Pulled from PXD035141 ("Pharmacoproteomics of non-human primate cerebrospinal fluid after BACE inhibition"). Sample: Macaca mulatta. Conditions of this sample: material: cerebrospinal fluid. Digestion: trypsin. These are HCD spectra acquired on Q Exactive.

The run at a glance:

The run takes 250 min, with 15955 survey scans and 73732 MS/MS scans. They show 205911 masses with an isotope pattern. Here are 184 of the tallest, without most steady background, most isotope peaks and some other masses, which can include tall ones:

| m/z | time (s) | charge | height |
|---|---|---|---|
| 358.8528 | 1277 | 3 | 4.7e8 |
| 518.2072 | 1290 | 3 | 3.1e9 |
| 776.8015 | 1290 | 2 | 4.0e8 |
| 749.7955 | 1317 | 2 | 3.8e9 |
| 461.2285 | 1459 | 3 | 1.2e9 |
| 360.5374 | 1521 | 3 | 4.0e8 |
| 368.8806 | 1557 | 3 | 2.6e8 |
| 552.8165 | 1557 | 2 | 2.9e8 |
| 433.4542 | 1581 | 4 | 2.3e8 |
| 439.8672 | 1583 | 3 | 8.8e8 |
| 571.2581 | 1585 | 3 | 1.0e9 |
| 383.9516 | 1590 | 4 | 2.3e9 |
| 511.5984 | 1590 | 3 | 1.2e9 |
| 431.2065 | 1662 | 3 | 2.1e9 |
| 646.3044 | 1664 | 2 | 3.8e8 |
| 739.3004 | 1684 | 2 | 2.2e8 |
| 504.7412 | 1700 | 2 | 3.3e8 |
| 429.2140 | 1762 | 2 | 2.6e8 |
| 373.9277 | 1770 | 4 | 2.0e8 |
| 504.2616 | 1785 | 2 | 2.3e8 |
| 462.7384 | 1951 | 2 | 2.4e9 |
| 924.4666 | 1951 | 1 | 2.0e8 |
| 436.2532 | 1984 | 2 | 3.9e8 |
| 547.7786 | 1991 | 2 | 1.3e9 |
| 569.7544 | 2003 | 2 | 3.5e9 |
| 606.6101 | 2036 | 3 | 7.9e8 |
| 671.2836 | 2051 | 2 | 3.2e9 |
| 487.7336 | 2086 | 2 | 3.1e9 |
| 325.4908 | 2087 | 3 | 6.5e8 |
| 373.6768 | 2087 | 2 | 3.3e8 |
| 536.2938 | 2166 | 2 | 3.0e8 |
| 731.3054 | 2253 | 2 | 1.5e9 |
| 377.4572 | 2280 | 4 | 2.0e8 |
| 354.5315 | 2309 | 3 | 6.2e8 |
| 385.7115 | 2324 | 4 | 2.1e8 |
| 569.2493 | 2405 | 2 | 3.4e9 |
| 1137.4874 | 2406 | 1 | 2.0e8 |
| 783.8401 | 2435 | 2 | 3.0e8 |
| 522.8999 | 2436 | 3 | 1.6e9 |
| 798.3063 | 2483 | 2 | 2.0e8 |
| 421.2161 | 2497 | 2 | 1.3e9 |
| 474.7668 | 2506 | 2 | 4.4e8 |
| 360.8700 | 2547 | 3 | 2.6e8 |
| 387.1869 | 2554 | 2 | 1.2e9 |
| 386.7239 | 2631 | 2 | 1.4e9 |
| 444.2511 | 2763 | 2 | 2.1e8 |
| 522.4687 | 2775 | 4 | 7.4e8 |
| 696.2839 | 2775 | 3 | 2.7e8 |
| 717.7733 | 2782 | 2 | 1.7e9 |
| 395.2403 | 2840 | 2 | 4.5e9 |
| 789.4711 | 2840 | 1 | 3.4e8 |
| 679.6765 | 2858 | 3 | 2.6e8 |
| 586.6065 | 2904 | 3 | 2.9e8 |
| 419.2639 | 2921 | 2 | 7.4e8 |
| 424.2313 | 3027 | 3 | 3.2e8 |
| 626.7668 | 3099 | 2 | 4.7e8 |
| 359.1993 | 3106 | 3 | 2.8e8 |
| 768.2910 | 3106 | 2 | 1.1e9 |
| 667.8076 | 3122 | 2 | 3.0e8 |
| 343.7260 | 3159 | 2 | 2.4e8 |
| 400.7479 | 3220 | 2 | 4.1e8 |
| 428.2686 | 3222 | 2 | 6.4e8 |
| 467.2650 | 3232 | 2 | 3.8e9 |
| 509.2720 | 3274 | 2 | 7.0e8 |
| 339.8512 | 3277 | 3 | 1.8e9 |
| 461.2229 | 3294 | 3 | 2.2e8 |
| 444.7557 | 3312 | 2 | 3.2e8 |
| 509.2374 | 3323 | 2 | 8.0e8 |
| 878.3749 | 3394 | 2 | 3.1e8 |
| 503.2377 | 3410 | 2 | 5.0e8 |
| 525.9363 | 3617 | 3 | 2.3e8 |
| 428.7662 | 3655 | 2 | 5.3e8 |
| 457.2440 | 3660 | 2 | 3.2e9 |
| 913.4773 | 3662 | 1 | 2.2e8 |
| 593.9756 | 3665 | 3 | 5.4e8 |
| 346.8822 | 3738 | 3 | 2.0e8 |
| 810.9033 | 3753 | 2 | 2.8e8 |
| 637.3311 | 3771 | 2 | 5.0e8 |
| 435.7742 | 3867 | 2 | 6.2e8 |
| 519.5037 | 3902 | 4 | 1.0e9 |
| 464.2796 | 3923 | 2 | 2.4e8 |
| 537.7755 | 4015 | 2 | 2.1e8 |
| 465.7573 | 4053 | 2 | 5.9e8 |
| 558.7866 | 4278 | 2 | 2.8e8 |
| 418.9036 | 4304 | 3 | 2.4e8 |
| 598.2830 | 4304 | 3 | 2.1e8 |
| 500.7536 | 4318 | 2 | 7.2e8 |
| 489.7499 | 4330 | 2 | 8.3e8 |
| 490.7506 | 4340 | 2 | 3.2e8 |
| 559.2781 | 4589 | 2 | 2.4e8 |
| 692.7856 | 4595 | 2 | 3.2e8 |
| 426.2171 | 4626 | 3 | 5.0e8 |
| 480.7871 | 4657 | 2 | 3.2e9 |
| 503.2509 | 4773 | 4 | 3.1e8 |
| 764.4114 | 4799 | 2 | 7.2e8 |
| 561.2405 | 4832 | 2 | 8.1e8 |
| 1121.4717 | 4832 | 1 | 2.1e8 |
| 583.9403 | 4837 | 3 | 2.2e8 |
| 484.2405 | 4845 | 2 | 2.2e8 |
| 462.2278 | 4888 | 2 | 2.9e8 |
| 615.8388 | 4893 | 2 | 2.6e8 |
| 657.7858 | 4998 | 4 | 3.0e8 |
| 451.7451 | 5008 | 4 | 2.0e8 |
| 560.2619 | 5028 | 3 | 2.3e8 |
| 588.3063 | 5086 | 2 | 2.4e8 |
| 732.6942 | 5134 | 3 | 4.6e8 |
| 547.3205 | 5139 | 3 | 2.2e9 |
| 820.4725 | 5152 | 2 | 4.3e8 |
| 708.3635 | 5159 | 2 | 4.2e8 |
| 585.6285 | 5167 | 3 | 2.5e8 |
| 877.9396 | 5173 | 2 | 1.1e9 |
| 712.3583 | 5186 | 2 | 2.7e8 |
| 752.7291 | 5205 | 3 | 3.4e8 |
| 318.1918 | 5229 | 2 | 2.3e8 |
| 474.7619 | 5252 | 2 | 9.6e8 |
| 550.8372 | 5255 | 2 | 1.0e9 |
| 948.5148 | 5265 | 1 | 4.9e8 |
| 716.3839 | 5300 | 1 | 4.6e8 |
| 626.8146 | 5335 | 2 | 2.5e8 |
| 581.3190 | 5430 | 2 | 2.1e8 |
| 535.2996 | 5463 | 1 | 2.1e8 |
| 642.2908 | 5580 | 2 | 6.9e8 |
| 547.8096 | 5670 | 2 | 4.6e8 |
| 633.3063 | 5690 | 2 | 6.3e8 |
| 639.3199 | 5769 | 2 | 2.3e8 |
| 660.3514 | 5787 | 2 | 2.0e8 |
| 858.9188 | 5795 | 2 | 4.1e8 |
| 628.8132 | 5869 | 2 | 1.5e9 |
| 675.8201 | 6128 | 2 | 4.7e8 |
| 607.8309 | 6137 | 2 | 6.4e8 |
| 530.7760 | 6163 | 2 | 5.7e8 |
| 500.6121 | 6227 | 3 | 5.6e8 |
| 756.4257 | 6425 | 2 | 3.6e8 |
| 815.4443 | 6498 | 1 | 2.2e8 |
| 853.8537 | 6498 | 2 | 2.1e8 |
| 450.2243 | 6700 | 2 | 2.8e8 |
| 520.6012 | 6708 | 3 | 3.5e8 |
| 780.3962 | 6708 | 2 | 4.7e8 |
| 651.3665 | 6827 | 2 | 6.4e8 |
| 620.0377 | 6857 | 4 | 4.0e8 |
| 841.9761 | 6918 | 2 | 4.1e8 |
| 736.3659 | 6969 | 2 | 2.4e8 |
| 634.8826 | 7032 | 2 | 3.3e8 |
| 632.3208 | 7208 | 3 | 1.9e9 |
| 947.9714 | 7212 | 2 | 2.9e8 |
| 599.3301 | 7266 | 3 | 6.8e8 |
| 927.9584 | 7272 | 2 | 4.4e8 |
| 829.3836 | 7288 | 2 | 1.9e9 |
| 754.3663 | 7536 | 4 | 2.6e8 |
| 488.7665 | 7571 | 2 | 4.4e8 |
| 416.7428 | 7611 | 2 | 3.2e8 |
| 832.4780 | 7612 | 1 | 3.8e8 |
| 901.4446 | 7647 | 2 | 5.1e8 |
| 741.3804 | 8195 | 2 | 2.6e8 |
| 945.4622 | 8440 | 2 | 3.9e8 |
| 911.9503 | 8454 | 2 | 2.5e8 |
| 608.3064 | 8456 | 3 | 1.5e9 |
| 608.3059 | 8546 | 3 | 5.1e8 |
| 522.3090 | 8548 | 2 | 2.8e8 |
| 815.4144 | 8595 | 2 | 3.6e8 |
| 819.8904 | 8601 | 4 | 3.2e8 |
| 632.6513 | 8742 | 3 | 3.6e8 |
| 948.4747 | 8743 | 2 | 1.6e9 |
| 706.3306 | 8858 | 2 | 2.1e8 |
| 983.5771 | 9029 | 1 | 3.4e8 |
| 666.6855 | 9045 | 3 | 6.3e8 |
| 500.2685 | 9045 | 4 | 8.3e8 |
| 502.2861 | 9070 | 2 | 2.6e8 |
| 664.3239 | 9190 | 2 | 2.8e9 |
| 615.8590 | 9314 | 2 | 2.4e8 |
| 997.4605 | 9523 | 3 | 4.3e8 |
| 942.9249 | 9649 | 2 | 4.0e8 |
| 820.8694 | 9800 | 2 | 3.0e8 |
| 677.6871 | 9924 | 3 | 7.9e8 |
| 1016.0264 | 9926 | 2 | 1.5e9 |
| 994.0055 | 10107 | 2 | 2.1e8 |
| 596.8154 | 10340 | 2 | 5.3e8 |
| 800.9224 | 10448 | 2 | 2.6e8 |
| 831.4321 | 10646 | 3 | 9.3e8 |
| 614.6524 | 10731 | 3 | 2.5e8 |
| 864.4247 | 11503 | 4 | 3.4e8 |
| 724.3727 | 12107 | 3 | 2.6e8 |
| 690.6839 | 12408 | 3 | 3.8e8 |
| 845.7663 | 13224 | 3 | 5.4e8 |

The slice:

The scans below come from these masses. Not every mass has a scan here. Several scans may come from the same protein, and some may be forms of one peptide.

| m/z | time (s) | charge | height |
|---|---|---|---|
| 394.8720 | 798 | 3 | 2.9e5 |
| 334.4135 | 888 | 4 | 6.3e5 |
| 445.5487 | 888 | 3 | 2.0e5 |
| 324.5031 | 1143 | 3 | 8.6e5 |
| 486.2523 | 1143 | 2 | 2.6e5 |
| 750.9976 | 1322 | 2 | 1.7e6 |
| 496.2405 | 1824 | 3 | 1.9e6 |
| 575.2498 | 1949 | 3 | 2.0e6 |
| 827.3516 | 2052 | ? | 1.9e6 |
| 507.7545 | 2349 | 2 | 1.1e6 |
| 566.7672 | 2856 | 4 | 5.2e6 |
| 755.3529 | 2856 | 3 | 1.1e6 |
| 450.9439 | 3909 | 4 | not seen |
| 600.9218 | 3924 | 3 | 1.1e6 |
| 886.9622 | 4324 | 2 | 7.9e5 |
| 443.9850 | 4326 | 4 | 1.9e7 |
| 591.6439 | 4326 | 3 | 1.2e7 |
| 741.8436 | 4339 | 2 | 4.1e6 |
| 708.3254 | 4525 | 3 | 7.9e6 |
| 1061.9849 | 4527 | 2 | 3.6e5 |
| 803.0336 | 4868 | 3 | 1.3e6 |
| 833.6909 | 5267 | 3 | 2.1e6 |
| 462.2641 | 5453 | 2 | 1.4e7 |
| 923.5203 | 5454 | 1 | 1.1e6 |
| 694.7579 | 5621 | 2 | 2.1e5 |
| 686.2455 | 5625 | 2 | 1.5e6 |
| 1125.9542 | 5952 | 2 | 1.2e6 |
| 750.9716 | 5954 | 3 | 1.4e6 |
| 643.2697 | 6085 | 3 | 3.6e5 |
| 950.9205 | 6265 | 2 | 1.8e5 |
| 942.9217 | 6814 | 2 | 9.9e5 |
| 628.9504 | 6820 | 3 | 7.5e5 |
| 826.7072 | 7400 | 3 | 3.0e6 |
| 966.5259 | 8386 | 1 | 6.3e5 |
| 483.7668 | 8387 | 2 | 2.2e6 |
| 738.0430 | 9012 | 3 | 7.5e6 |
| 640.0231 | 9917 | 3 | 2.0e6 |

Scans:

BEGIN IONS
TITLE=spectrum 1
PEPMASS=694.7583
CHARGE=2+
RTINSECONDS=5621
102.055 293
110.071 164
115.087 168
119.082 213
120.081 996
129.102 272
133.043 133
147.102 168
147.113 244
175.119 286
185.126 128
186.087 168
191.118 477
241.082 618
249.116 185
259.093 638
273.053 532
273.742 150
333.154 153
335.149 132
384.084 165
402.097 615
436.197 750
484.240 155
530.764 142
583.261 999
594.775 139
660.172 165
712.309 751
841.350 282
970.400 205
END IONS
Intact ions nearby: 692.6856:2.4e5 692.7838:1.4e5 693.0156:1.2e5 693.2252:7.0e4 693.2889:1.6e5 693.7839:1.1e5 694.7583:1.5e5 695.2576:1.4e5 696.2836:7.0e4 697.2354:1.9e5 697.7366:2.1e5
Proposed sequence: C[Carbamidomethyl]EEEEEFTC[Carbamidomethyl]R
Chance of being right: 99%
Protein: Plasminogen (PLG, P12545)
Assigned peaks: 583.261 -> y4 | 120.081 -> F immonium | 712.309 -> y5 | 436.197 -> y3 | 259.093 -> internal-EE | 241.082 -> internal-EE-H2O | 102.055 -> E immonium | 175.119 -> y1 | 841.350 -> y6 | 970.400 -> y7 | 133.043 -> a1 | 335.149 -> y2

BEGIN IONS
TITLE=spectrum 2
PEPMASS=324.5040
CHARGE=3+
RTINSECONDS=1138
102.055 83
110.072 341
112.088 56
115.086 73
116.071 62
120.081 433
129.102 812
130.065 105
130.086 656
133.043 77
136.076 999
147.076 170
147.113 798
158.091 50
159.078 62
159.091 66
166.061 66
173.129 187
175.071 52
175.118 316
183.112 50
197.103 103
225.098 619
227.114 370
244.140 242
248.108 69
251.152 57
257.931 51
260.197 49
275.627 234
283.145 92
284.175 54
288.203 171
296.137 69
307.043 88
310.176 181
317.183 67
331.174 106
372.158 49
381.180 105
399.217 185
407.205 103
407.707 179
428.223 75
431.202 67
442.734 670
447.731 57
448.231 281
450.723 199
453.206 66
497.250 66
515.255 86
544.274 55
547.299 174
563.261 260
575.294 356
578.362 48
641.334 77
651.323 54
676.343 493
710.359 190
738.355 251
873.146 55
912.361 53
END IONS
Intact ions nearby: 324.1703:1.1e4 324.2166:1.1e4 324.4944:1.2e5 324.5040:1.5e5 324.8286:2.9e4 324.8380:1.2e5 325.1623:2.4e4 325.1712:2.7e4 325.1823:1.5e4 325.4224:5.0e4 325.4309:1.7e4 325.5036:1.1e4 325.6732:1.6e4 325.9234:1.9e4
Proposed sequence: SSRPSFYK
Chance of being right: 99%
Protein: Plasminogen (PLG, P12545)
Assigned peaks: 136.076 -> Y immonium | 129.102 -> y1-H2O | 147.113 -> y1 | 442.734 -> y7(2+) | 130.086 -> y1-NH3 | 120.081 -> F immonium | 399.217 -> y6(2+) | 310.176 -> y2 | 147.076 -> a2 | 331.174 -> b3 | 515.255 -> b5 | 641.334 -> y5 | 428.223 -> b4 | 497.250 -> b5-H2O | 112.088 -> R-NH3 immonium | 544.274 -> y4 | 175.071 -> b2
Another precursor seems to contribute: ASHLDC[Carbamidomethyl]IR (3+, m/z 324.50): 159.078 -> b2 | 175.118 -> y1 | 288.203 -> y2 | 296.137 -> b3 | 448.231 -> y3 | 563.261 -> y4 | 676.343 -> y5

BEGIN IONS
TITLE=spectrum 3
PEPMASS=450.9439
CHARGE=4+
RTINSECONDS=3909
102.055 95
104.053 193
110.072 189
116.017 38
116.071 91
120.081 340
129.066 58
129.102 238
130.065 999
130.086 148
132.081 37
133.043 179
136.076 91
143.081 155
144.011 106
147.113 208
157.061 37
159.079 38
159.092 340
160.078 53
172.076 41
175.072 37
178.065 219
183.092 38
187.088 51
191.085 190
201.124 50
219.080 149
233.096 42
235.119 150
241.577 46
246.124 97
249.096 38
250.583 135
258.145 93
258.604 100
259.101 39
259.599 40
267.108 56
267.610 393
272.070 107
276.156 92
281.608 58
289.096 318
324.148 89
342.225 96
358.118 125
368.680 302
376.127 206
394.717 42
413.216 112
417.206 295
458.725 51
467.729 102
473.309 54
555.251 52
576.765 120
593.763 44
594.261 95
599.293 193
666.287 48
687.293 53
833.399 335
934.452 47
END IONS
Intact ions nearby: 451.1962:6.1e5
Proposed sequence: C[Carbamidomethyl]QSWSSMTPHWHEK
Chance of being right: 99%
Protein: Plasminogen (PLG, P12545)
Assigned peaks: 159.092 -> W immonium | 833.399 -> y6 | 289.096 -> b2 | 368.680 -> y5(2+) | 417.206 -> y6(2+) | 129.102 -> y1-H2O | 147.113 -> y1 | 376.127 -> b3 | 599.293 -> y4 | 104.053 -> M immonium | 191.085 -> internal-SM-CO | 110.072 -> H immonium | 133.043 -> a1 | 235.119 -> internal-PH | 219.080 -> internal-SM | 130.086 -> y1-NH3 | 358.118 -> b3-H2O | 576.765 -> y9(2+) | 413.216 -> y3 | 272.070 -> b2-NH3 | 467.729 -> y7(2+) | 246.124 -> y5(3+) | 102.055 -> E immonium | 258.145 -> y2-H2O | 276.156 -> y2 | 324.148 -> internal-HW | 267.108 -> internal-HE | 458.725 -> y7-H2O(2+) | 934.452 -> y7 | 233.096 -> internal-MT | 249.096 -> internal-HE-H2O | 157.061 -> internal-SS-H2O | 175.072 -> internal-SS

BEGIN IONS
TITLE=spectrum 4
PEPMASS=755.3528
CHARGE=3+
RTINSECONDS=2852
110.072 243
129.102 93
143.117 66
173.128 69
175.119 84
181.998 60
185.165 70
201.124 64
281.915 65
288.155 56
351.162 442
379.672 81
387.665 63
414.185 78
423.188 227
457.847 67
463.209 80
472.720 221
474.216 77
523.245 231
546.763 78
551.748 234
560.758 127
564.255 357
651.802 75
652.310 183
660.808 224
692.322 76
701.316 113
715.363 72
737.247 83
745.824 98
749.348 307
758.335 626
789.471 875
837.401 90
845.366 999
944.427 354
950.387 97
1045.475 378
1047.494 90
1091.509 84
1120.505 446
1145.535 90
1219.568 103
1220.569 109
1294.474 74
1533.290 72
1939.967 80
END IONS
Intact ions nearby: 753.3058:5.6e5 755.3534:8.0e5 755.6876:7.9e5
Proposed sequence: GTGENYRGDVAVTVSGHTC[Carbamidomethyl]QR
Chance of being right: 99%
Protein: a variant or close relative of Plasminogen (PLG, P12545)
Assigned peaks: 845.366 -> y7 | 758.335 -> y6 | 1120.505 -> b11 | 351.162 -> y5(2+) | 1045.475 -> y9 | 564.255 -> y4 | 944.427 -> y8 | 749.348 -> precursor-H2O(3+) | 110.072 -> H immonium | 551.748 -> b11-H2O(2+) | 523.245 -> y9(2+) | 423.188 -> y7(2+) | 660.808 -> b13(2+) | 472.720 -> y8(2+) | 652.310 -> b13-NH3(2+) | 560.758 -> b11(2+) | 701.316 -> y5 | 1220.569 -> b12 13C | 1219.568 -> b12 | 950.387 -> b9 | 175.119 -> y1 | 379.672 -> y6(2+) | 463.209 -> y3 | 414.185 -> y7-H2O(2+) | 651.802 -> b13-H2O(2+) | 173.128 -> internal-VT-CO | 201.124 -> internal-VT | 288.155 -> internal-TVS

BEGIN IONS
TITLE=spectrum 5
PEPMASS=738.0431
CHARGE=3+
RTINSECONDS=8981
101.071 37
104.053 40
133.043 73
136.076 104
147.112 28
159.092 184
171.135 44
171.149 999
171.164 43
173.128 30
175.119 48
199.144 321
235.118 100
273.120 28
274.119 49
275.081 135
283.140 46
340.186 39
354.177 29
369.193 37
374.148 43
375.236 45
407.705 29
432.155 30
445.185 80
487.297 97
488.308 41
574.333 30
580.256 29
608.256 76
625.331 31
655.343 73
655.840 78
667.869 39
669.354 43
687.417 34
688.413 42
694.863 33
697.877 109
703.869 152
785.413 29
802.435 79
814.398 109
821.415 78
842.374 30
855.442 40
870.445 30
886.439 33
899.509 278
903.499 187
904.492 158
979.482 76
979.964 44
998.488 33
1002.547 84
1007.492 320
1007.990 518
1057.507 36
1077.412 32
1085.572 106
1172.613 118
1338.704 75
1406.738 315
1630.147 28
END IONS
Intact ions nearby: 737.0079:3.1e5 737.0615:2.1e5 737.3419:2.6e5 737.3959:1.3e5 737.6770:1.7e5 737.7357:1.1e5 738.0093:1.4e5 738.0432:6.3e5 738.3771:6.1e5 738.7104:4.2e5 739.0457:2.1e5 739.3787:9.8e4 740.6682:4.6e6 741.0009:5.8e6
Proposed sequence: VVGGC[Carbamidomethyl]VAYPHSWPWQISLR
Chance of being right: 99%
Protein: Plasminogen (PLG, P12545)
Assigned peaks: 171.149 -> a2 | 1007.990 -> y17(2+) 13C | 199.144 -> b2 | 1007.492 -> y17(2+) | 1406.738 -> y11 | 899.509 -> y7 | 159.092 -> W immonium | 703.869 -> y11(2+) | 275.081 -> internal-GGC[Carbamidomethyl] | 1172.613 -> y9 | 1085.572 -> y8 | 136.076 -> Y immonium | 235.118 -> internal-PH | 655.840 -> y10(2+) 13C | 133.043 -> C(cam) immonium | 655.343 -> y10(2+) | 274.119 -> internal-SW | 175.119 -> y1 | 375.236 -> y3 | 374.148 -> internal-VGGC[Carbamidomethyl] | 101.071 -> Q immonium | 694.863 -> y11-H2O(2+) | 998.488 -> y17-H2O(2+) | 870.445 -> y14(2+) | 785.413 -> y12(2+)

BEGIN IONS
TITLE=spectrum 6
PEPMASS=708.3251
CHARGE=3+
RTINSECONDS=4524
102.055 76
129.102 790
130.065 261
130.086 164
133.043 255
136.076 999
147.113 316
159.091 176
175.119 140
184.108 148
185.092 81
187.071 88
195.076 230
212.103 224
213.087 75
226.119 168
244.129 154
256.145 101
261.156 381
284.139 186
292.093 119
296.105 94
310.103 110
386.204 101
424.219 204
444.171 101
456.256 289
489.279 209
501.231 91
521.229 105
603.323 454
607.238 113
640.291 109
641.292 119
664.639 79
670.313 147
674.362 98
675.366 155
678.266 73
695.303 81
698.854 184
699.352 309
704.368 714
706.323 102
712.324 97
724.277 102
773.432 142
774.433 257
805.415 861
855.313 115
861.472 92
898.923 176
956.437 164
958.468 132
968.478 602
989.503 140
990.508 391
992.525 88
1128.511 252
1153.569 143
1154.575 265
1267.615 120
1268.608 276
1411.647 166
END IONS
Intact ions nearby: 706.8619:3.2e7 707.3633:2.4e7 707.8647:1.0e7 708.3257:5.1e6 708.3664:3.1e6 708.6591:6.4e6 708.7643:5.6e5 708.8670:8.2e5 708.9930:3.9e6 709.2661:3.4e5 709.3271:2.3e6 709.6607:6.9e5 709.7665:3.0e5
Proposed sequence: NPDGEKAPWC[Carbamidomethyl]YTTNSQVR
Chance of being right: 99%
Protein: Plasminogen (PLG, P12545)
Assigned peaks: 136.076 -> Y immonium | 805.415 -> y7 | 704.368 -> y6 | 968.478 -> y8 | 603.323 -> y5 | 133.043 -> C(cam) immonium | 1128.511 -> y9 | 195.076 -> b2-NH3 | 212.103 -> b2 | 489.279 -> y4 | 284.139 -> internal-PW | 159.091 -> W immonium | 898.923 -> y15(2+) | 1411.647 -> y11 | 956.437 -> y16(2+) | 184.108 -> a2 | 670.313 -> y17(3+) | 175.119 -> y1 | 641.292 -> b6 | 310.103 -> b3-NH3 | 706.323 -> y11(2+) | 386.204 -> internal-GEKA | 256.145 -> internal-PW-CO | 444.171 -> internal-PWC[Carbamidomethyl] | 712.324 -> b7 | 187.071 -> internal-GE | 185.092 -> internal-PD-CO | 695.303 -> b7-NH3 | 102.055 -> E immonium | 213.087 -> internal-PD
Another precursor seems to contribute: RALDFAVSEYNK (2+, m/z 706.86): 147.113 -> y1 | 261.156 -> y2 | 424.219 -> y3 | 456.256 -> b4 | 640.291 -> y5 | 674.362 -> b6 | 773.432 -> b7 | 989.503 -> b9

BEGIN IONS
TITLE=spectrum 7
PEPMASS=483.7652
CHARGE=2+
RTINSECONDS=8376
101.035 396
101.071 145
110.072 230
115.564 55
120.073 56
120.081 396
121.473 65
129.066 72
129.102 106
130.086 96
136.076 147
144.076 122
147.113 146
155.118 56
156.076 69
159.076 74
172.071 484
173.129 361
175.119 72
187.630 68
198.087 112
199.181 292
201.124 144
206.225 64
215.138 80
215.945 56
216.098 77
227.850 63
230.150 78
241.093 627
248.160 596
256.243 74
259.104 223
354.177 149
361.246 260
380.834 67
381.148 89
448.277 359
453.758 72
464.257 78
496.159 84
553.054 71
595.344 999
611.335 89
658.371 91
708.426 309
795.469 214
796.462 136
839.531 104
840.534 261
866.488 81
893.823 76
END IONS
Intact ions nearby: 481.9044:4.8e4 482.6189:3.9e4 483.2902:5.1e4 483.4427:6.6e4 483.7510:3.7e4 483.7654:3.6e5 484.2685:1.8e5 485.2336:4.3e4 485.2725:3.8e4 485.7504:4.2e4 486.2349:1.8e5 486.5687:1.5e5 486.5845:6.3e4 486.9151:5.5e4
Proposed sequence: [Carbamyl]-GASLFSITK
Chance of being right: 90%
Protein: Plasminogen (PLG, P12545)
Assigned peaks: 595.344 -> y5 | 241.093 -> b3-H2O | 248.160 -> y2 | 172.071 -> b2 | 120.081 -> F immonium | 101.035 -> b1 | 173.129 -> internal-SL-CO | 448.277 -> y4 | 708.426 -> y6 | 361.246 -> y3 | 259.104 -> b3 | 795.469 -> y7 | 354.177 -> b4-H2O | 147.113 -> y1 | 201.124 -> internal-SL | 144.076 -> a2 | 129.102 -> y1-H2O | 130.086 -> y1-NH3 | 866.488 -> y8 | 215.138 -> internal-IT | 230.150 -> y2-H2O | 159.076 -> internal-AS

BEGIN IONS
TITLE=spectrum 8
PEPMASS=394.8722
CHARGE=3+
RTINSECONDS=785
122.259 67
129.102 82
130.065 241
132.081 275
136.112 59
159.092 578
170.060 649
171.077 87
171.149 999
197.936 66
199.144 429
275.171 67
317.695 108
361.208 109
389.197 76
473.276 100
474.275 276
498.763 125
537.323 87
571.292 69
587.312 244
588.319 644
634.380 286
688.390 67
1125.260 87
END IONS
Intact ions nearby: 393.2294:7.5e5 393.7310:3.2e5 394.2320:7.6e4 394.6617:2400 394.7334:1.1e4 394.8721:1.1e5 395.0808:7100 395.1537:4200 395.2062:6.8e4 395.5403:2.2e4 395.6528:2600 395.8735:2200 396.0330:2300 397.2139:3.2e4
Proposed sequence: WSSTSPHRPK
Chance of being right: 90%
Protein: a variant or close relative of Plasminogen (PLG, P12545)
Assigned peaks: 159.092 -> W immonium | 634.380 -> y5 | 498.763 -> y9(2+) | 361.208 -> y6(2+) | 317.695 -> y5(2+) | 537.323 -> y4 | 129.102 -> y1-H2O | 389.197 -> precursor-NH3(3+)

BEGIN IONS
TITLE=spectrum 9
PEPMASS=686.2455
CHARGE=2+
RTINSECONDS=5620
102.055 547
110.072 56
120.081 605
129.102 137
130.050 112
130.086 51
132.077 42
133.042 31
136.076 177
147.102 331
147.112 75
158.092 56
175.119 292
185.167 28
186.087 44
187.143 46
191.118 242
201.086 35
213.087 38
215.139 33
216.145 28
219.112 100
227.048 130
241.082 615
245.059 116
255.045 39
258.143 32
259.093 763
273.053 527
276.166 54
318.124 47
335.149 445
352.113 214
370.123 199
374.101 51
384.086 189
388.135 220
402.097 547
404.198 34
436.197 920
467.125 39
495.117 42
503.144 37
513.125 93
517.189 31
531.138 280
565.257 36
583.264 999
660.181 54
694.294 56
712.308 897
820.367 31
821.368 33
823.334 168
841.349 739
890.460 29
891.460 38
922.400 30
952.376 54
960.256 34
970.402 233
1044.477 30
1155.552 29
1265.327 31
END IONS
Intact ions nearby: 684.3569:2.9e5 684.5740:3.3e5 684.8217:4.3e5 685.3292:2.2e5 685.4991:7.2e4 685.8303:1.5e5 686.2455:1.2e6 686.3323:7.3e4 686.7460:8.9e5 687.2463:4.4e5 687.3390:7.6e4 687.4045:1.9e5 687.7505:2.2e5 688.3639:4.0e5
Compared with scan 1, this peptide measures about 17.03 Da lighter. Shared peaks include that scan's y1, y2, y3, y4, y5, y6 and y7.
Proposed sequence: C[Pyro-carbamidomethyl]EEEEEFTC[Carbamidomethyl]R
Chance of being right: 75%
Protein: Plasminogen (PLG, P12545), if the peptide is right
Assigned peaks: 583.264 -> y4 | 436.197 -> y3 | 712.308 -> y5 | 259.093 -> internal-EE | 841.349 -> y6 | 241.082 -> internal-EE-H2O | 120.081 -> F immonium | 102.055 -> E immonium | 402.097 -> b3 | 273.053 -> b2 | 335.149 -> y2 | 175.119 -> y1 | 531.138 -> b4 | 970.402 -> y7 | 388.135 -> internal-EEE | 370.123 -> internal-EEE-H2O | 384.086 -> b3-H2O | 823.334 -> y6-H2O | 245.059 -> a2 | 513.125 -> b4-H2O | 694.294 -> y5-H2O | 158.092 -> y1-NH3 | 660.181 -> b5 | 952.376 -> y7-H2O | 374.101 -> a3 | 318.124 -> y2-NH3 | 255.045 -> b2-H2O | 503.144 -> a4 | 565.257 -> y4-H2O | 133.042 -> C(cam) immonium

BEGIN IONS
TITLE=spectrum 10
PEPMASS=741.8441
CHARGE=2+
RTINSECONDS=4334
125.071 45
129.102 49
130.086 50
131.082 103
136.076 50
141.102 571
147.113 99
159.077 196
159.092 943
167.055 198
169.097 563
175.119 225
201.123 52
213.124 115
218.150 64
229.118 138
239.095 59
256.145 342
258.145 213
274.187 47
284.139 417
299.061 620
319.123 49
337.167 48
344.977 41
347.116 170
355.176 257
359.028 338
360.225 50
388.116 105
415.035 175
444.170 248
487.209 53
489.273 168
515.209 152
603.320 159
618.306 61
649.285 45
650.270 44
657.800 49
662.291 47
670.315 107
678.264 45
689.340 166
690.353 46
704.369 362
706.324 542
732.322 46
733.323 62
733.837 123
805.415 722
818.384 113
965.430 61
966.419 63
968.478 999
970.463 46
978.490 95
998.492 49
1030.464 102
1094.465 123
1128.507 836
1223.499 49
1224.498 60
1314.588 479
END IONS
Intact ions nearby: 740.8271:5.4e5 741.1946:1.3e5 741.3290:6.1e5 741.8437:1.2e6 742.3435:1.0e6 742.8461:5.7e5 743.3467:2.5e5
Against scan 6, this peptide measures about 640.28 Da lighter. Shared peaks include scan 6's y1, y4, y5, y6, y7, y8, y9 and y11(2+).
Proposed sequence: APWC[Carbamidomethyl]YTTNSQVR
Chance of being right: 99%
Protein: Plasminogen (PLG, P12545)
Assigned peaks: 968.478 -> y8 | 159.092 -> W immonium | 1128.507 -> y9 | 805.415 -> y7 | 141.102 -> a2 | 169.097 -> b2 | 706.324 -> y11(2+) | 1314.588 -> y10 | 284.139 -> internal-PW | 704.369 -> y6 | 256.145 -> internal-PW-CO | 355.176 -> b3 | 444.170 -> internal-PWC[Carbamidomethyl] | 175.119 -> y1 | 347.116 -> internal-WC[Carbamidomethyl] | 489.273 -> y4 | 603.320 -> y5 | 515.209 -> b4 | 733.323 -> precursor-NH3(2+) | 487.209 -> a4 | 136.076 -> Y immonium | 319.123 -> internal-WC[Carbamidomethyl]-CO | 657.800 -> y10(2+) | 337.167 -> b3-H2O | 274.187 -> y2 | 649.285 -> y10-NH3(2+) | 678.264 -> b5

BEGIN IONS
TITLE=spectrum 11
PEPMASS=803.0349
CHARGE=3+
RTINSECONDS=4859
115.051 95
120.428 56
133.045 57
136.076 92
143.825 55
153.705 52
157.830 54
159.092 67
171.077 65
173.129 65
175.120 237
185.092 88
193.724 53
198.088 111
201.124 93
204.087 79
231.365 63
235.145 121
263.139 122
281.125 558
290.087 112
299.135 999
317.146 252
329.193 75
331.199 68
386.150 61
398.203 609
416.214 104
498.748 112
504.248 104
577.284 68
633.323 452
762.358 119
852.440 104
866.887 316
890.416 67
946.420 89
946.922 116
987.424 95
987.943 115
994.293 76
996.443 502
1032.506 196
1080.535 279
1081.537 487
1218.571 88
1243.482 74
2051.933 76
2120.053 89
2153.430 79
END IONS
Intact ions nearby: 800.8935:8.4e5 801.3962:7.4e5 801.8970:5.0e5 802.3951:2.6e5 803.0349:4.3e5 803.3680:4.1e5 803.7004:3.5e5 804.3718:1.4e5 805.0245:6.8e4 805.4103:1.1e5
Proposed sequence: [Carbamyl]-ATTVTGTPC[Carbamidomethyl]QEWAAQEPHSHR
Chance of being right: 90%
Protein: Plasminogen (PLG, P12545)
Assigned peaks: 299.135 -> b3-H2O | 398.203 -> b4-H2O | 996.443 -> y17(2+) | 633.323 -> y5 | 866.887 -> y14(2+) | 317.146 -> b3 | 175.120 -> y1 | 1032.506 -> y9 | 762.358 -> y6 | 987.943 -> y17-NH3(2+) | 198.088 -> b2-H2O | 416.214 -> b4 | 987.424 -> y17-H2O(2+) | 115.051 -> b1 | 201.124 -> internal-TV | 1218.571 -> y10 | 159.092 -> W immonium | 890.416 -> y7 | 173.129 -> internal-TV-CO | 386.150 -> internal-PC[Carbamidomethyl]Q | 133.045 -> C(cam) immonium

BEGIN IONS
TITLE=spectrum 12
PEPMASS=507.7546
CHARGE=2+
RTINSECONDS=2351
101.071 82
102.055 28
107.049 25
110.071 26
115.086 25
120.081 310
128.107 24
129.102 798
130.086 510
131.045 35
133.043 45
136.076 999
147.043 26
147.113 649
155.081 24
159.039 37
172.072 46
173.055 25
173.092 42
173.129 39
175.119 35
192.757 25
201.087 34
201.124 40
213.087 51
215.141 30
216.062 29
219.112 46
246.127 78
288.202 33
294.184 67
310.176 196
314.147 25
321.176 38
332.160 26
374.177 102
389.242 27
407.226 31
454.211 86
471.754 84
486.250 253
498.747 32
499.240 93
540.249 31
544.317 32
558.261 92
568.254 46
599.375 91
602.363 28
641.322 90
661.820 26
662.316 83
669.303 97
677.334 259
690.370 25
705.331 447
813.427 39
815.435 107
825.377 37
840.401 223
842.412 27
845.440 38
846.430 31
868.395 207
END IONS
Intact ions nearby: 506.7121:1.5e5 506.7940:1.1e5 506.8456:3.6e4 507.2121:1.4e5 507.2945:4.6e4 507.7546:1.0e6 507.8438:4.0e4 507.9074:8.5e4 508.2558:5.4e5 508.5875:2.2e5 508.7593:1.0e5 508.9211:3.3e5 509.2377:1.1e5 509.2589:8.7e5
Compared with scan 2, the neutral mass is about 43.00 Da heavier. The peaks in common include scan 2's y1 and y2. Moved by the same mass: scan 2's b3 to 374.177, b5 to 558.261.
Proposed sequence: [Carbamyl]-SSRPSFYK
Chance of being right: 75%
Protein: Plasminogen (PLG, P12545), if the peptide is right
Assigned peaks: 136.076 -> Y immonium | 129.102 -> y1-H2O | 147.113 -> y1 | 130.086 -> y1-NH3 | 705.331 -> b6 | 120.081 -> F immonium | 677.334 -> a6 | 840.401 -> a7 | 868.395 -> b7 | 310.176 -> y2 | 374.177 -> b3 | 499.240 -> precursor-NH3(2+) | 558.261 -> b5 | 131.045 -> b1 | 498.747 -> precursor-H2O(2+) | 540.249 -> b5-H2O | 332.160 -> internal-PSF | 314.147 -> internal-PSF-H2O

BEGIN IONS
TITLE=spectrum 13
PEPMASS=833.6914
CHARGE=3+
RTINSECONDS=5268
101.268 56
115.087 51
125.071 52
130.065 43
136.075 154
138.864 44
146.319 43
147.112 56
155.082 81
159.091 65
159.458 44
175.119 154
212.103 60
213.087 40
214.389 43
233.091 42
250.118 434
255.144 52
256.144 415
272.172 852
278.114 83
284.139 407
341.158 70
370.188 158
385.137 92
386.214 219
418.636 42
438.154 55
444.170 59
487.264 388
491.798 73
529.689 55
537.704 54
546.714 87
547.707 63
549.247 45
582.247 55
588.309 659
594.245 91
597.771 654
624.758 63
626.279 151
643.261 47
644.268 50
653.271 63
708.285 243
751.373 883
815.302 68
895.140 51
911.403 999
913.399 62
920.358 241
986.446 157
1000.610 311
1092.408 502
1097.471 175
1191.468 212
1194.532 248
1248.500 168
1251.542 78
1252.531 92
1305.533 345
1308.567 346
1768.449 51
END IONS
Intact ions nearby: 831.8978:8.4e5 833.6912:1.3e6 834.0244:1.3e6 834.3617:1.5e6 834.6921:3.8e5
Proposed sequence: NYC[Carbamidomethyl]RNPDGDVGGPWC[Carbamidomethyl]YTTNPR
Chance of being right: 99%
Protein: Plasminogen (PLG, P12545)
Assigned peaks: 911.403 -> y7 | 751.373 -> y6 | 272.172 -> y2 | 588.309 -> y5 | 597.771 -> y9(2+) | 1092.408 -> b9 | 250.118 -> a2 | 256.144 -> internal-PW-CO | 284.139 -> internal-PW | 487.264 -> y4 | 1308.567 -> y11 | 1305.533 -> b12 | 1194.532 -> y9 | 708.285 -> b5 | 920.358 -> b7 | 386.214 -> y3 | 1191.468 -> b10 | 1097.471 -> y8 | 1248.500 -> b11 | 175.119 -> y1 | 136.075 -> Y immonium | 626.279 -> y10(2+) | 385.137 -> internal-PDGD | 594.245 -> b4 | 546.714 -> b9(2+) | 278.114 -> b2 | 155.082 -> internal-GP | 1251.542 -> y10 | 341.158 -> internal-GPW | 159.091 -> W immonium | 653.271 -> b12(2+) | 624.758 -> b11(2+) | 212.103 -> internal-NP | 444.170 -> internal-PWC[Carbamidomethyl] | 537.704 -> b9-H2O(2+) | 255.144 -> y2-NH3 | 644.268 -> b12-H2O(2+) | 549.247 -> y8(2+) | 213.087 -> internal-PD

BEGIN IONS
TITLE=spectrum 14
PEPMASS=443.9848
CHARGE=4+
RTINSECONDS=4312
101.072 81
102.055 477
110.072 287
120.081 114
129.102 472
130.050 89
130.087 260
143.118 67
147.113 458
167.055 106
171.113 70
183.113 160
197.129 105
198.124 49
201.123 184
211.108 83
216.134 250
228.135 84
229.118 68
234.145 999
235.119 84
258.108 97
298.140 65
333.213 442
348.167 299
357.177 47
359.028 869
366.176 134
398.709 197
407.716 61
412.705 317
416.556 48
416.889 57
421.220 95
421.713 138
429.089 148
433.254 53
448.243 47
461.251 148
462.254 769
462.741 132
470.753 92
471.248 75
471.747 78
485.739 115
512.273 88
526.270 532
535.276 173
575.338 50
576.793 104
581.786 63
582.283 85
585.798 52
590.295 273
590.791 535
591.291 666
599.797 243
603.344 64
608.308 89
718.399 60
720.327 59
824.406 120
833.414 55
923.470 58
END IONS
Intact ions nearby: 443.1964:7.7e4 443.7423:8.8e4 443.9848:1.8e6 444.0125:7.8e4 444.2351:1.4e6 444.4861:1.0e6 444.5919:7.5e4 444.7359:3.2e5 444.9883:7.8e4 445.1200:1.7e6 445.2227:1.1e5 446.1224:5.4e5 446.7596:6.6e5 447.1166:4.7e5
Proposed sequence: EVHLEPHVQEIEVSK
Chance of being right: 99%
Protein: Plasminogen (PLG, P12545)
Assigned peaks: 234.145 -> y2 | 462.254 -> y4 | 591.291 -> b10-NH3(2+) | 590.791 -> b10-H2O(2+) | 526.270 -> b9-H2O(2+) | 102.055 -> a1 | 129.102 -> y1-H2O | 147.113 -> y1 | 333.213 -> y3 | 412.705 -> b7-H2O(2+) | 348.167 -> b3-H2O | 110.072 -> H immonium | 590.295 -> b5-H2O | 130.087 -> y1-NH3 | 216.134 -> y2-H2O | 599.797 -> b10(2+) | 201.123 -> a2 | 535.276 -> b9(2+) | 461.251 -> b4-H2O | 421.713 -> b7(2+) | 366.176 -> b3 | 824.406 -> b7-H2O | 258.108 -> internal-QE | 608.308 -> b5 | 228.135 -> internal-VQ | 235.119 -> internal-PH | 211.108 -> b2-H2O | 101.072 -> Q immonium | 471.747 -> b8(2+) 13C | 471.248 -> b8(2+) | 229.118 -> b2 | 407.716 -> y7-H2O(2+) | 923.470 -> b8-H2O | 575.338 -> y5 | 357.177 -> internal-VQE

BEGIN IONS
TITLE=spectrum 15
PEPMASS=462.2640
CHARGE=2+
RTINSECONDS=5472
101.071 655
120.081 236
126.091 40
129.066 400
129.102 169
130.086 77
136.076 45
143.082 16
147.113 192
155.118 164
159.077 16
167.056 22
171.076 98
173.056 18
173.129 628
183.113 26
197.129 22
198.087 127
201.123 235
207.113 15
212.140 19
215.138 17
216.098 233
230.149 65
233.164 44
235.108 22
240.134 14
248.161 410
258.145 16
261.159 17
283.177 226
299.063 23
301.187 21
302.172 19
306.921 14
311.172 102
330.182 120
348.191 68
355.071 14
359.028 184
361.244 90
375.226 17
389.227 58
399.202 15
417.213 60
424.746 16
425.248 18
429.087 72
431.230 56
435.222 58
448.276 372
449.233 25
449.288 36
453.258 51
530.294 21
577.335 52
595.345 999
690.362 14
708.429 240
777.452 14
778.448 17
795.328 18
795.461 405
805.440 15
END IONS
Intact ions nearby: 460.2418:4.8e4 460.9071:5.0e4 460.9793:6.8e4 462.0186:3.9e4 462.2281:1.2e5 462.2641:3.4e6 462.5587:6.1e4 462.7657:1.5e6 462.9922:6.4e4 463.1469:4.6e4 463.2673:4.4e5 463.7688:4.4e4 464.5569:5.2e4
Relative to scan 7, the neutral mass is about 43.00 Da lighter. Recurring here: that scan's y1, y2, y3, y4, y5, y6 and y7. Moved by the same mass: scan 7's b2 to 129.066, b3 to 216.098.
Proposed sequence: GASLFSITK
Chance of being right: 99%
Protein: Plasminogen (PLG, P12545)
Assigned peaks: 595.345 -> y5 | 101.071 -> a2 | 173.129 -> internal-SL-CO | 248.161 -> y2 | 795.461 -> y7 | 129.066 -> b2 | 448.276 -> y4 | 708.429 -> y6 | 120.081 -> F immonium | 201.123 -> internal-SL | 216.098 -> b3 | 147.113 -> y1 | 129.102 -> y1-H2O | 198.087 -> b3-H2O | 330.182 -> internal-SLF-H2O | 311.172 -> b4-H2O | 361.244 -> y3 | 130.086 -> y1-NH3 | 348.191 -> internal-SLF | 230.149 -> y2-H2O | 389.227 -> y7-H2O(2+) | 435.222 -> internal-SLFS | 577.335 -> y5-H2O | 453.258 -> precursor-H2O(2+) | 233.164 -> internal-LF-CO | 183.113 -> internal-SL-H2O | 197.129 -> internal-IT-H2O | 235.108 -> internal-FS | 302.172 -> internal-SIT | 261.159 -> internal-LF | 215.138 -> internal-IT | 424.746 -> y8-H2O(2+) | 159.077 -> internal-AS | 207.113 -> internal-FS-CO | 777.452 -> y7-H2O

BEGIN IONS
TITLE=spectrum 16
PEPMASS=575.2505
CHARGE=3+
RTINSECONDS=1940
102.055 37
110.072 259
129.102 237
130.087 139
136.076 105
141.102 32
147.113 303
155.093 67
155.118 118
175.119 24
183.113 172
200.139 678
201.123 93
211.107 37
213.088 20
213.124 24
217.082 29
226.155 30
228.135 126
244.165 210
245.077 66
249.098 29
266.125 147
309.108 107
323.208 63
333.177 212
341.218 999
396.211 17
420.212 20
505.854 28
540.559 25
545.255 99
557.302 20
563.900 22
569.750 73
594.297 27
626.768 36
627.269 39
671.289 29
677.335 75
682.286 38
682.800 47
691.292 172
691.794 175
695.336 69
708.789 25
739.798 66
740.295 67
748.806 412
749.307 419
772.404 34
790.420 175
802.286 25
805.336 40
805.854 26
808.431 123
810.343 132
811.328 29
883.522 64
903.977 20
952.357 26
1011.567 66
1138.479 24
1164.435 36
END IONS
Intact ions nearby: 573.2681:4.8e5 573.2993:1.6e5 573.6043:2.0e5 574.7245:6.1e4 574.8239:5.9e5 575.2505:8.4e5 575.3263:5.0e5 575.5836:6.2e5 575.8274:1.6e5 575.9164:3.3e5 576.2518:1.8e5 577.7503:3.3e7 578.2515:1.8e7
Proposed sequence: NLDENYC[Carbamidomethyl]RNPDGEK
Chance of being right: 99%
Protein: Plasminogen (PLG, P12545)
Assigned peaks: 200.139 -> a2 | 749.307 -> b6 | 748.806 -> y12(2+) | 147.113 -> y1 | 129.102 -> y1-H2O | 333.177 -> y3 | 691.794 -> y11(2+) 13C | 691.292 -> y11(2+) | 130.087 -> y1-NH3 | 228.135 -> b2 | 136.076 -> Y immonium | 545.255 -> y5 | 569.750 -> y9(2+) | 740.295 -> y12-NH3(2+) | 245.077 -> internal-DE | 739.798 -> y12-H2O(2+) | 805.336 -> y13(2+) | 627.269 -> y10(2+) 13C | 682.286 -> y11-H2O(2+) | 211.107 -> b2-NH3 | 102.055 -> E immonium | 626.768 -> y10(2+) | 217.082 -> internal-DE-CO | 1138.479 -> y9 | 213.088 -> internal-PD
Another precursor seems to contribute: HQQTVTIPPK (2+, m/z 574.82): 244.165 -> y2 | 266.125 -> b2 | 341.218 -> y3 | 594.297 -> b5 | 808.431 -> b7 | 883.522 -> y8

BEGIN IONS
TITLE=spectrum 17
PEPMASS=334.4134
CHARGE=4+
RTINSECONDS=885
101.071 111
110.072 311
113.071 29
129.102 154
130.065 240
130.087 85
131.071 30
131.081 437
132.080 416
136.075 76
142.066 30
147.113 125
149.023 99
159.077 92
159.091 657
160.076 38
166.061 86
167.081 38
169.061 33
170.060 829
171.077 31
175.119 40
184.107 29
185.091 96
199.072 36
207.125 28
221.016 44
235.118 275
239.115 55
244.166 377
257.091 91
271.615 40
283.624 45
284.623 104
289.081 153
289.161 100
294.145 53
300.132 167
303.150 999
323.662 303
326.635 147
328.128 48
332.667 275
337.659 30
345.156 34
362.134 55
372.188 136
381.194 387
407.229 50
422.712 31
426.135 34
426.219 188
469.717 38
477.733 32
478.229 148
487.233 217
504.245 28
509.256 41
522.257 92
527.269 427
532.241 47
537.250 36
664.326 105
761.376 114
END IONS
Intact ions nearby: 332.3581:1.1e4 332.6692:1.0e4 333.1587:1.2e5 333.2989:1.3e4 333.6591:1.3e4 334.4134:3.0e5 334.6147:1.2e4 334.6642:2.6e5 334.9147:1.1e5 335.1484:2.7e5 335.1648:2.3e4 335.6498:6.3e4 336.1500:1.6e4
Proposed sequence: WSAQTPHTHNR
Chance of being right: 99%
Protein: Plasminogen (PLG, P12545)
Assigned peaks: 159.091 -> W immonium | 527.269 -> y4 | 381.194 -> y6(2+) | 110.072 -> H immonium | 323.662 -> y5-H2O(2+) | 332.667 -> y5(2+) | 487.233 -> y8-NH3(2+) | 426.219 -> y3 | 372.188 -> y6-H2O(2+) | 761.376 -> y6 | 101.071 -> Q immonium | 664.326 -> y5 | 289.161 -> y2 | 522.257 -> y9-H2O(2+) | 509.256 -> y4-H2O | 175.119 -> y1 | 345.156 -> b3 | 422.712 -> y7-H2O(2+)

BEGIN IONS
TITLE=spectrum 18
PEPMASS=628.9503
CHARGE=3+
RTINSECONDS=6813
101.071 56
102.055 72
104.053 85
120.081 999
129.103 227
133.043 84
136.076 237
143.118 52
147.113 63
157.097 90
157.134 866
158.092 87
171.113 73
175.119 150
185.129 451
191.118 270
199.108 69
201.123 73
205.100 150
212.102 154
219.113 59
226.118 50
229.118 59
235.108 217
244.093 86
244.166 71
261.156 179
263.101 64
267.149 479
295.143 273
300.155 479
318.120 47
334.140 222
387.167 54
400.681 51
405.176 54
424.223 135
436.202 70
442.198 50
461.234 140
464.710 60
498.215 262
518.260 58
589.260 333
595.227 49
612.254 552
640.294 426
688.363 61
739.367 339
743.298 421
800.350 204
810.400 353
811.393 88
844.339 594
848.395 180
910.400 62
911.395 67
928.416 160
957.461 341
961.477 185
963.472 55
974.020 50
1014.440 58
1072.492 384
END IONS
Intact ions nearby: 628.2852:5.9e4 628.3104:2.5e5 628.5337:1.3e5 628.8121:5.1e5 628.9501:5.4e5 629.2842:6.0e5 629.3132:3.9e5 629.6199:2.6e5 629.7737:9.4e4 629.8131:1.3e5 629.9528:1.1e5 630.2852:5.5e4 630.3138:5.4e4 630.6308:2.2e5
Proposed sequence: TPENFPNAGLTMNYC[Carbamidomethyl]R
Chance of being right: 99%
Protein: Plasminogen (PLG, P12545)
Assigned peaks: 120.081 -> F immonium | 844.339 -> y6 | 612.254 -> y4 | 300.155 -> a3 | 743.298 -> y5 | 589.260 -> b5 | 498.215 -> y3 | 136.076 -> Y immonium | 800.350 -> b7 | 928.416 -> b9 | 212.102 -> internal-PN | 175.119 -> y1 | 158.092 -> y1-NH3 | 244.093 -> internal-EN | 104.053 -> M immonium | 133.043 -> C(cam) immonium | 171.113 -> a2 | 102.055 -> E immonium | 199.108 -> b2 | 911.395 -> b9-NH3 | 910.400 -> b9-H2O | 1014.440 -> y8 | 442.198 -> b4 | 595.227 -> y4-NH3 | 318.120 -> y2-NH3
Another precursor seems to contribute: ALDFAVSEYNK (2+, m/z 628.81): 147.113 -> y1 | 185.129 -> b2 | 261.156 -> y2 | 518.260 -> b5 | 640.294 -> y5 | 739.367 -> y6 | 810.400 -> y7 | 957.461 -> y8 | 1072.492 -> y9

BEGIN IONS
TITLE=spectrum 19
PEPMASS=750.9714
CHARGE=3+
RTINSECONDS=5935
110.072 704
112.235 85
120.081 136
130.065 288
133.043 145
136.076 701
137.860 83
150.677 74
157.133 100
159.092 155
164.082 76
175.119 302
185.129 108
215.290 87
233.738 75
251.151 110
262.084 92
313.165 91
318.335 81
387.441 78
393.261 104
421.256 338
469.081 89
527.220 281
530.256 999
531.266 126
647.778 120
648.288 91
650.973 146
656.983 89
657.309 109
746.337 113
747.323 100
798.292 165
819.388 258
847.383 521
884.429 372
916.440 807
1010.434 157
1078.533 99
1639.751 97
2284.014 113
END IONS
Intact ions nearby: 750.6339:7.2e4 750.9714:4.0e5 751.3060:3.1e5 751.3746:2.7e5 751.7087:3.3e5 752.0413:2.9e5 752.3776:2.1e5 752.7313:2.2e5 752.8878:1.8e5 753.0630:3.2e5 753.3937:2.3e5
Proposed sequence: NPDNDGQGPWC[Carbamidomethyl]YTTDPEER
Chance of being right: 90%
Protein: Plasminogen (PLG, P12545)
Assigned peaks: 530.256 -> y4 | 136.076 -> Y immonium | 847.383 -> y7 | 175.119 -> y1 | 798.292 -> b8 | 1010.434 -> y8 | 159.092 -> W immonium | 133.043 -> C(cam) immonium | 746.337 -> y6

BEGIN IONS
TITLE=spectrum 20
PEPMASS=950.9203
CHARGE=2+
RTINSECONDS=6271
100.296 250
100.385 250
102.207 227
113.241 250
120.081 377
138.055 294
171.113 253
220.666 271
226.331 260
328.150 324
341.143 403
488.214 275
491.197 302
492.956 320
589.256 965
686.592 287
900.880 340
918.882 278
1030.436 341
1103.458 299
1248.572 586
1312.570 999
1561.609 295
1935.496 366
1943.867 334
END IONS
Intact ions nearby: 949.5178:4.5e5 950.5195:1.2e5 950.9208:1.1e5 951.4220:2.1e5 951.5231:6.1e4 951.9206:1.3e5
Proposed sequence: TPENFPNAGLTM[Oxidation]NYC[Carbamidomethyl]R
Chance of being right: 60%
Protein: Plasminogen (PLG, P12545), if the peptide is right
Assigned peaks: 1312.570 -> y11 | 589.256 -> b5 | 1248.572 -> y11-CH4SO | 341.143 -> internal-PEN | 120.081 -> F immonium | 1030.436 -> y8 | 328.150 -> b3 | 488.214 -> internal-PENF | 171.113 -> a2

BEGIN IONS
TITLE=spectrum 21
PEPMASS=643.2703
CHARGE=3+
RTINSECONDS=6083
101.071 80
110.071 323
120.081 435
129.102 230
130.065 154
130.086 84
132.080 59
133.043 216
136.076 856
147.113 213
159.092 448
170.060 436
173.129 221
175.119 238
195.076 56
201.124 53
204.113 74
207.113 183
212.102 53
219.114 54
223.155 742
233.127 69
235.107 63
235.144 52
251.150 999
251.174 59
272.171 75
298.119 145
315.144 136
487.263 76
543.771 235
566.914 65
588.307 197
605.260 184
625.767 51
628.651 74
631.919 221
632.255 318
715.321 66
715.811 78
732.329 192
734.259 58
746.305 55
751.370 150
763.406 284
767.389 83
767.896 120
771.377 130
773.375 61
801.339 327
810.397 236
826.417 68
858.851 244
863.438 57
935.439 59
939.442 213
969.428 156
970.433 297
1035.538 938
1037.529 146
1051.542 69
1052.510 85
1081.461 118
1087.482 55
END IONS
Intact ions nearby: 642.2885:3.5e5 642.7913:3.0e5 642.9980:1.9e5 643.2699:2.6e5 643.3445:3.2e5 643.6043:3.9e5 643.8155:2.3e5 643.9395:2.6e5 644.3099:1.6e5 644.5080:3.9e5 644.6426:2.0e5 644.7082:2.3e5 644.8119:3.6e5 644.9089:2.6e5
Relative to scan 13, this peptide measures about 571.26 Da lighter. Shared peaks include that scan's y1, y2, y4, y5 and y6.
Proposed sequence: NPDGDVGGPWC[Carbamidomethyl]YTTNPR + a sodium ion in place of a proton (+21.982 Da) (site open)
Chance of being right: 75%
Protein: Plasminogen (PLG, P12545), if the peptide is right
Assigned peaks: 136.076 -> Y immonium | 159.092 -> W immonium | 801.339 -> y14(2+) | 858.851 -> y15(2+) | 175.119 -> y1 | 133.043 -> C(cam) immonium | 588.307 -> y5 | 751.370 -> y6 | 487.263 -> y4 | 272.171 -> y2 | 195.076 -> b2-NH3 | 212.102 -> b2

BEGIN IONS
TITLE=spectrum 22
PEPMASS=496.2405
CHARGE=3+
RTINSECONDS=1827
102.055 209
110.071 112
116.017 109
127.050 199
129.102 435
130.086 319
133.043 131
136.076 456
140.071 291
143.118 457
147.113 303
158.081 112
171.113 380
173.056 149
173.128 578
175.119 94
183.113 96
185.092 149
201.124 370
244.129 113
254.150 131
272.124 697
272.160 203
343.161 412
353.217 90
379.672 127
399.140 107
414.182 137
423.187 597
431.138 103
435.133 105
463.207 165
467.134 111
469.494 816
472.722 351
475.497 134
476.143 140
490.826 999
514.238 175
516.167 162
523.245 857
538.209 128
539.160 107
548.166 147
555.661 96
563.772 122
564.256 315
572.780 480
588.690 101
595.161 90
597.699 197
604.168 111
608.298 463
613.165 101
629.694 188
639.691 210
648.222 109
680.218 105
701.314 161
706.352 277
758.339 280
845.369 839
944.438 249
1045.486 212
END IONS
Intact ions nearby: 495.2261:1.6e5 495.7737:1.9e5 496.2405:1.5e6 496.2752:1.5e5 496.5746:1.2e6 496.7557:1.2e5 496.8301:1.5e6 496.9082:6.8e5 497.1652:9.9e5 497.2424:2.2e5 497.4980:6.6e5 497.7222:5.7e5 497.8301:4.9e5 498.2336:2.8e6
Relative to scan 4, the neutral mass is about 777.34 Da lighter. Recurring here: scan 4's y6, y6(2+), y7, y7(2+), y8, y8(2+), y9 and y9(2+). Moved by the same mass: that scan's b9 to 173.056 (b2 here), b11 to 343.161 (b4 here).
Proposed sequence: GDVAVTVSGHTC[Carbamidomethyl]QR
Chance of being right: 99%
Protein: a variant or close relative of Plasminogen (PLG, P12545)
Assigned peaks: 523.245 -> y9(2+) | 845.369 -> y7 | 272.124 -> b3 | 423.187 -> y7(2+) | 173.128 -> internal-VT-CO | 572.780 -> y10(2+) | 608.298 -> y11(2+) | 143.118 -> internal-VA-CO | 343.161 -> b4 | 171.113 -> internal-VA | 201.124 -> internal-VT | 472.722 -> y8(2+) | 564.256 -> y4 | 758.339 -> y6 | 944.438 -> y8 | 1045.486 -> y9 | 272.160 -> internal-AVT | 514.238 -> y9-H2O(2+) | 463.207 -> y3 | 701.314 -> y5 | 173.056 -> b2 | 414.182 -> y7-H2O(2+) | 254.150 -> internal-AVT-H2O | 133.043 -> C(cam) immonium | 379.672 -> y6(2+) | 563.772 -> y10-H2O(2+) | 244.129 -> a3 | 110.071 -> H immonium | 183.113 -> internal-VT-H2O | 175.119 -> y1

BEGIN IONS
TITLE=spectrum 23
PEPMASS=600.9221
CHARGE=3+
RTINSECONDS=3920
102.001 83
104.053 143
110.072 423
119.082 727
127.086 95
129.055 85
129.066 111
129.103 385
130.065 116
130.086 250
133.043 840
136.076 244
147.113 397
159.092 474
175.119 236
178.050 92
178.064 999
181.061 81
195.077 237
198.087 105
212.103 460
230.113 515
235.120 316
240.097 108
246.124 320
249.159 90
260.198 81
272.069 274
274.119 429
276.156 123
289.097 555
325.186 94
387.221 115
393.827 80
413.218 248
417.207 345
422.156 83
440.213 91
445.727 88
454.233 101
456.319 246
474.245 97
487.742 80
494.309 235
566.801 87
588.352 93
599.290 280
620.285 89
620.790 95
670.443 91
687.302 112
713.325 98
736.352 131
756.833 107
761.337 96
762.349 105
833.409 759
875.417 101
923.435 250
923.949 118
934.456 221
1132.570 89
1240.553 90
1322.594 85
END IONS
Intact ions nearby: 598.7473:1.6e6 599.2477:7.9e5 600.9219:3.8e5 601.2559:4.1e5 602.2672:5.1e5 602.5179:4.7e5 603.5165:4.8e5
The same neutral mass as scan 3, at another charge and at about the same time. Shared peaks include scan 3's b2, y1, y2, y3, y4, y6, y6(2+) and y7.
Proposed sequence: C[Carbamidomethyl]QSWSSMTPHWHEK
Chance of being right: 99%
Protein: Plasminogen (PLG, P12545)
Assigned peaks: 133.043 -> a1 | 833.409 -> y6 | 289.097 -> b2 | 159.092 -> W immonium | 110.072 -> H immonium | 147.113 -> y1 | 129.103 -> y1-H2O | 417.207 -> y6(2+) | 599.290 -> y4 | 272.069 -> b2-NH3 | 130.086 -> y1-NH3 | 413.218 -> y3 | 934.456 -> y7 | 104.053 -> M immonium | 736.352 -> y5 | 276.156 -> y2 | 687.302 -> internal-PHWHE | 756.833 -> y12(2+) | 713.325 -> y11(2+) | 620.790 -> y10(2+) 13C | 620.285 -> y10(2+)

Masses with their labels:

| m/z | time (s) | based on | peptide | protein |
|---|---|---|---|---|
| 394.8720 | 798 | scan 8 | WSSTSPHRPK | a variant or close relative of PLG |
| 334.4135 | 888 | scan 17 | WSAQTPHTHNR | PLG |
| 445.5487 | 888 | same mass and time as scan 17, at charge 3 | WSAQTPHTHNR | PLG |
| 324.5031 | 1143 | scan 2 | SSRPSFYK | PLG |
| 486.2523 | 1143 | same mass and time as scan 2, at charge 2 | SSRPSFYK | PLG |
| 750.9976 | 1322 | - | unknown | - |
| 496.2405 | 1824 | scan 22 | GDVAVTVSGHTC[Carbamidomethyl]QR | a variant or close relative of PLG |
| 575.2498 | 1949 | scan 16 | NLDENYC[Carbamidomethyl]RNPDGEK | PLG |
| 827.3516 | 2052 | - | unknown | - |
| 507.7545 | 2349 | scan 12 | [Carbamyl]-SSRPSFYK (uncertain) | PLG, if the peptide is right |
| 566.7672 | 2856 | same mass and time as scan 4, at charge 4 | GTGENYRGDVAVTVSGHTC[Carbamidomethyl]QR | a variant or close relative of PLG |
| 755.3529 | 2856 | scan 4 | GTGENYRGDVAVTVSGHTC[Carbamidomethyl]QR | a variant or close relative of PLG |
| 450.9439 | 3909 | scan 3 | C[Carbamidomethyl]QSWSSMTPHWHEK | PLG |
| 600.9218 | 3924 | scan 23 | C[Carbamidomethyl]QSWSSMTPHWHEK | PLG |
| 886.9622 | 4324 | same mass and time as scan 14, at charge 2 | EVHLEPHVQEIEVSK | PLG |
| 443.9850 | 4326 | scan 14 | EVHLEPHVQEIEVSK | PLG |
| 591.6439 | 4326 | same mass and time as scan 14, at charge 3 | EVHLEPHVQEIEVSK | PLG |
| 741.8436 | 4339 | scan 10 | APWC[Carbamidomethyl]YTTNSQVR | PLG |
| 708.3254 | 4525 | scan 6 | NPDGEKAPWC[Carbamidomethyl]YTTNSQVR | PLG |
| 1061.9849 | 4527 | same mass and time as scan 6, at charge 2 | NPDGEKAPWC[Carbamidomethyl]YTTNSQVR | PLG |
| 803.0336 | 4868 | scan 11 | [Carbamyl]-ATTVTGTPC[Carbamidomethyl]QEWAAQEPHSHR | PLG |
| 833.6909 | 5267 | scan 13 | NYC[Carbamidomethyl]RNPDGDVGGPWC[Carbamidomethyl]YTTNPR | PLG |
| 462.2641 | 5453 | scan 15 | GASLFSITK | PLG |
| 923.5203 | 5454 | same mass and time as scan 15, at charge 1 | GASLFSITK | PLG |
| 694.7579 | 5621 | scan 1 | C[Carbamidomethyl]EEEEEFTC[Carbamidomethyl]R | PLG |
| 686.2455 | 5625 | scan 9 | C[Pyro-carbamidomethyl]EEEEEFTC[Carbamidomethyl]R (uncertain) | PLG, if the peptide is right |
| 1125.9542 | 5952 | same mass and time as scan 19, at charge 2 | NPDNDGQGPWC[Carbamidomethyl]YTTDPEER | PLG |
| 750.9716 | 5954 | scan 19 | NPDNDGQGPWC[Carbamidomethyl]YTTDPEER | PLG |
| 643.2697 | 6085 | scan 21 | NPDGDVGGPWC[Carbamidomethyl]YTTNPR and a sodium ion in place of a proton (+21.982 Da), position not fixed by the fragments (uncertain) | PLG, if the peptide is right |
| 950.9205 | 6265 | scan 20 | TPENFPNAGLTM[Oxidation]NYC[Carbamidomethyl]R (uncertain) | PLG, if the peptide is right |
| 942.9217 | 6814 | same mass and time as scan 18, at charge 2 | TPENFPNAGLTMNYC[Carbamidomethyl]R | PLG |
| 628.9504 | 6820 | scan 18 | TPENFPNAGLTMNYC[Carbamidomethyl]R | PLG |
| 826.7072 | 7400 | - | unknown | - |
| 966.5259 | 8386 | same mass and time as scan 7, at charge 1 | [Carbamyl]-GASLFSITK | PLG |
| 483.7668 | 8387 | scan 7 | [Carbamyl]-GASLFSITK | PLG |
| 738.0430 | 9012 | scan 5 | VVGGC[Carbamidomethyl]VAYPHSWPWQISLR | PLG |
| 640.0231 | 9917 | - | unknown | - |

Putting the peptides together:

- Scans 1, 2, 3, 4, 5, 6, 7, 8, 10, 11, 13, 14, 15, 16, 17, 18, 19, 22 and 23: 17 peptides of Plasminogen (PLG, P12545) or of its close relatives. Scans 9, 12, 20 and 21 may belong here too.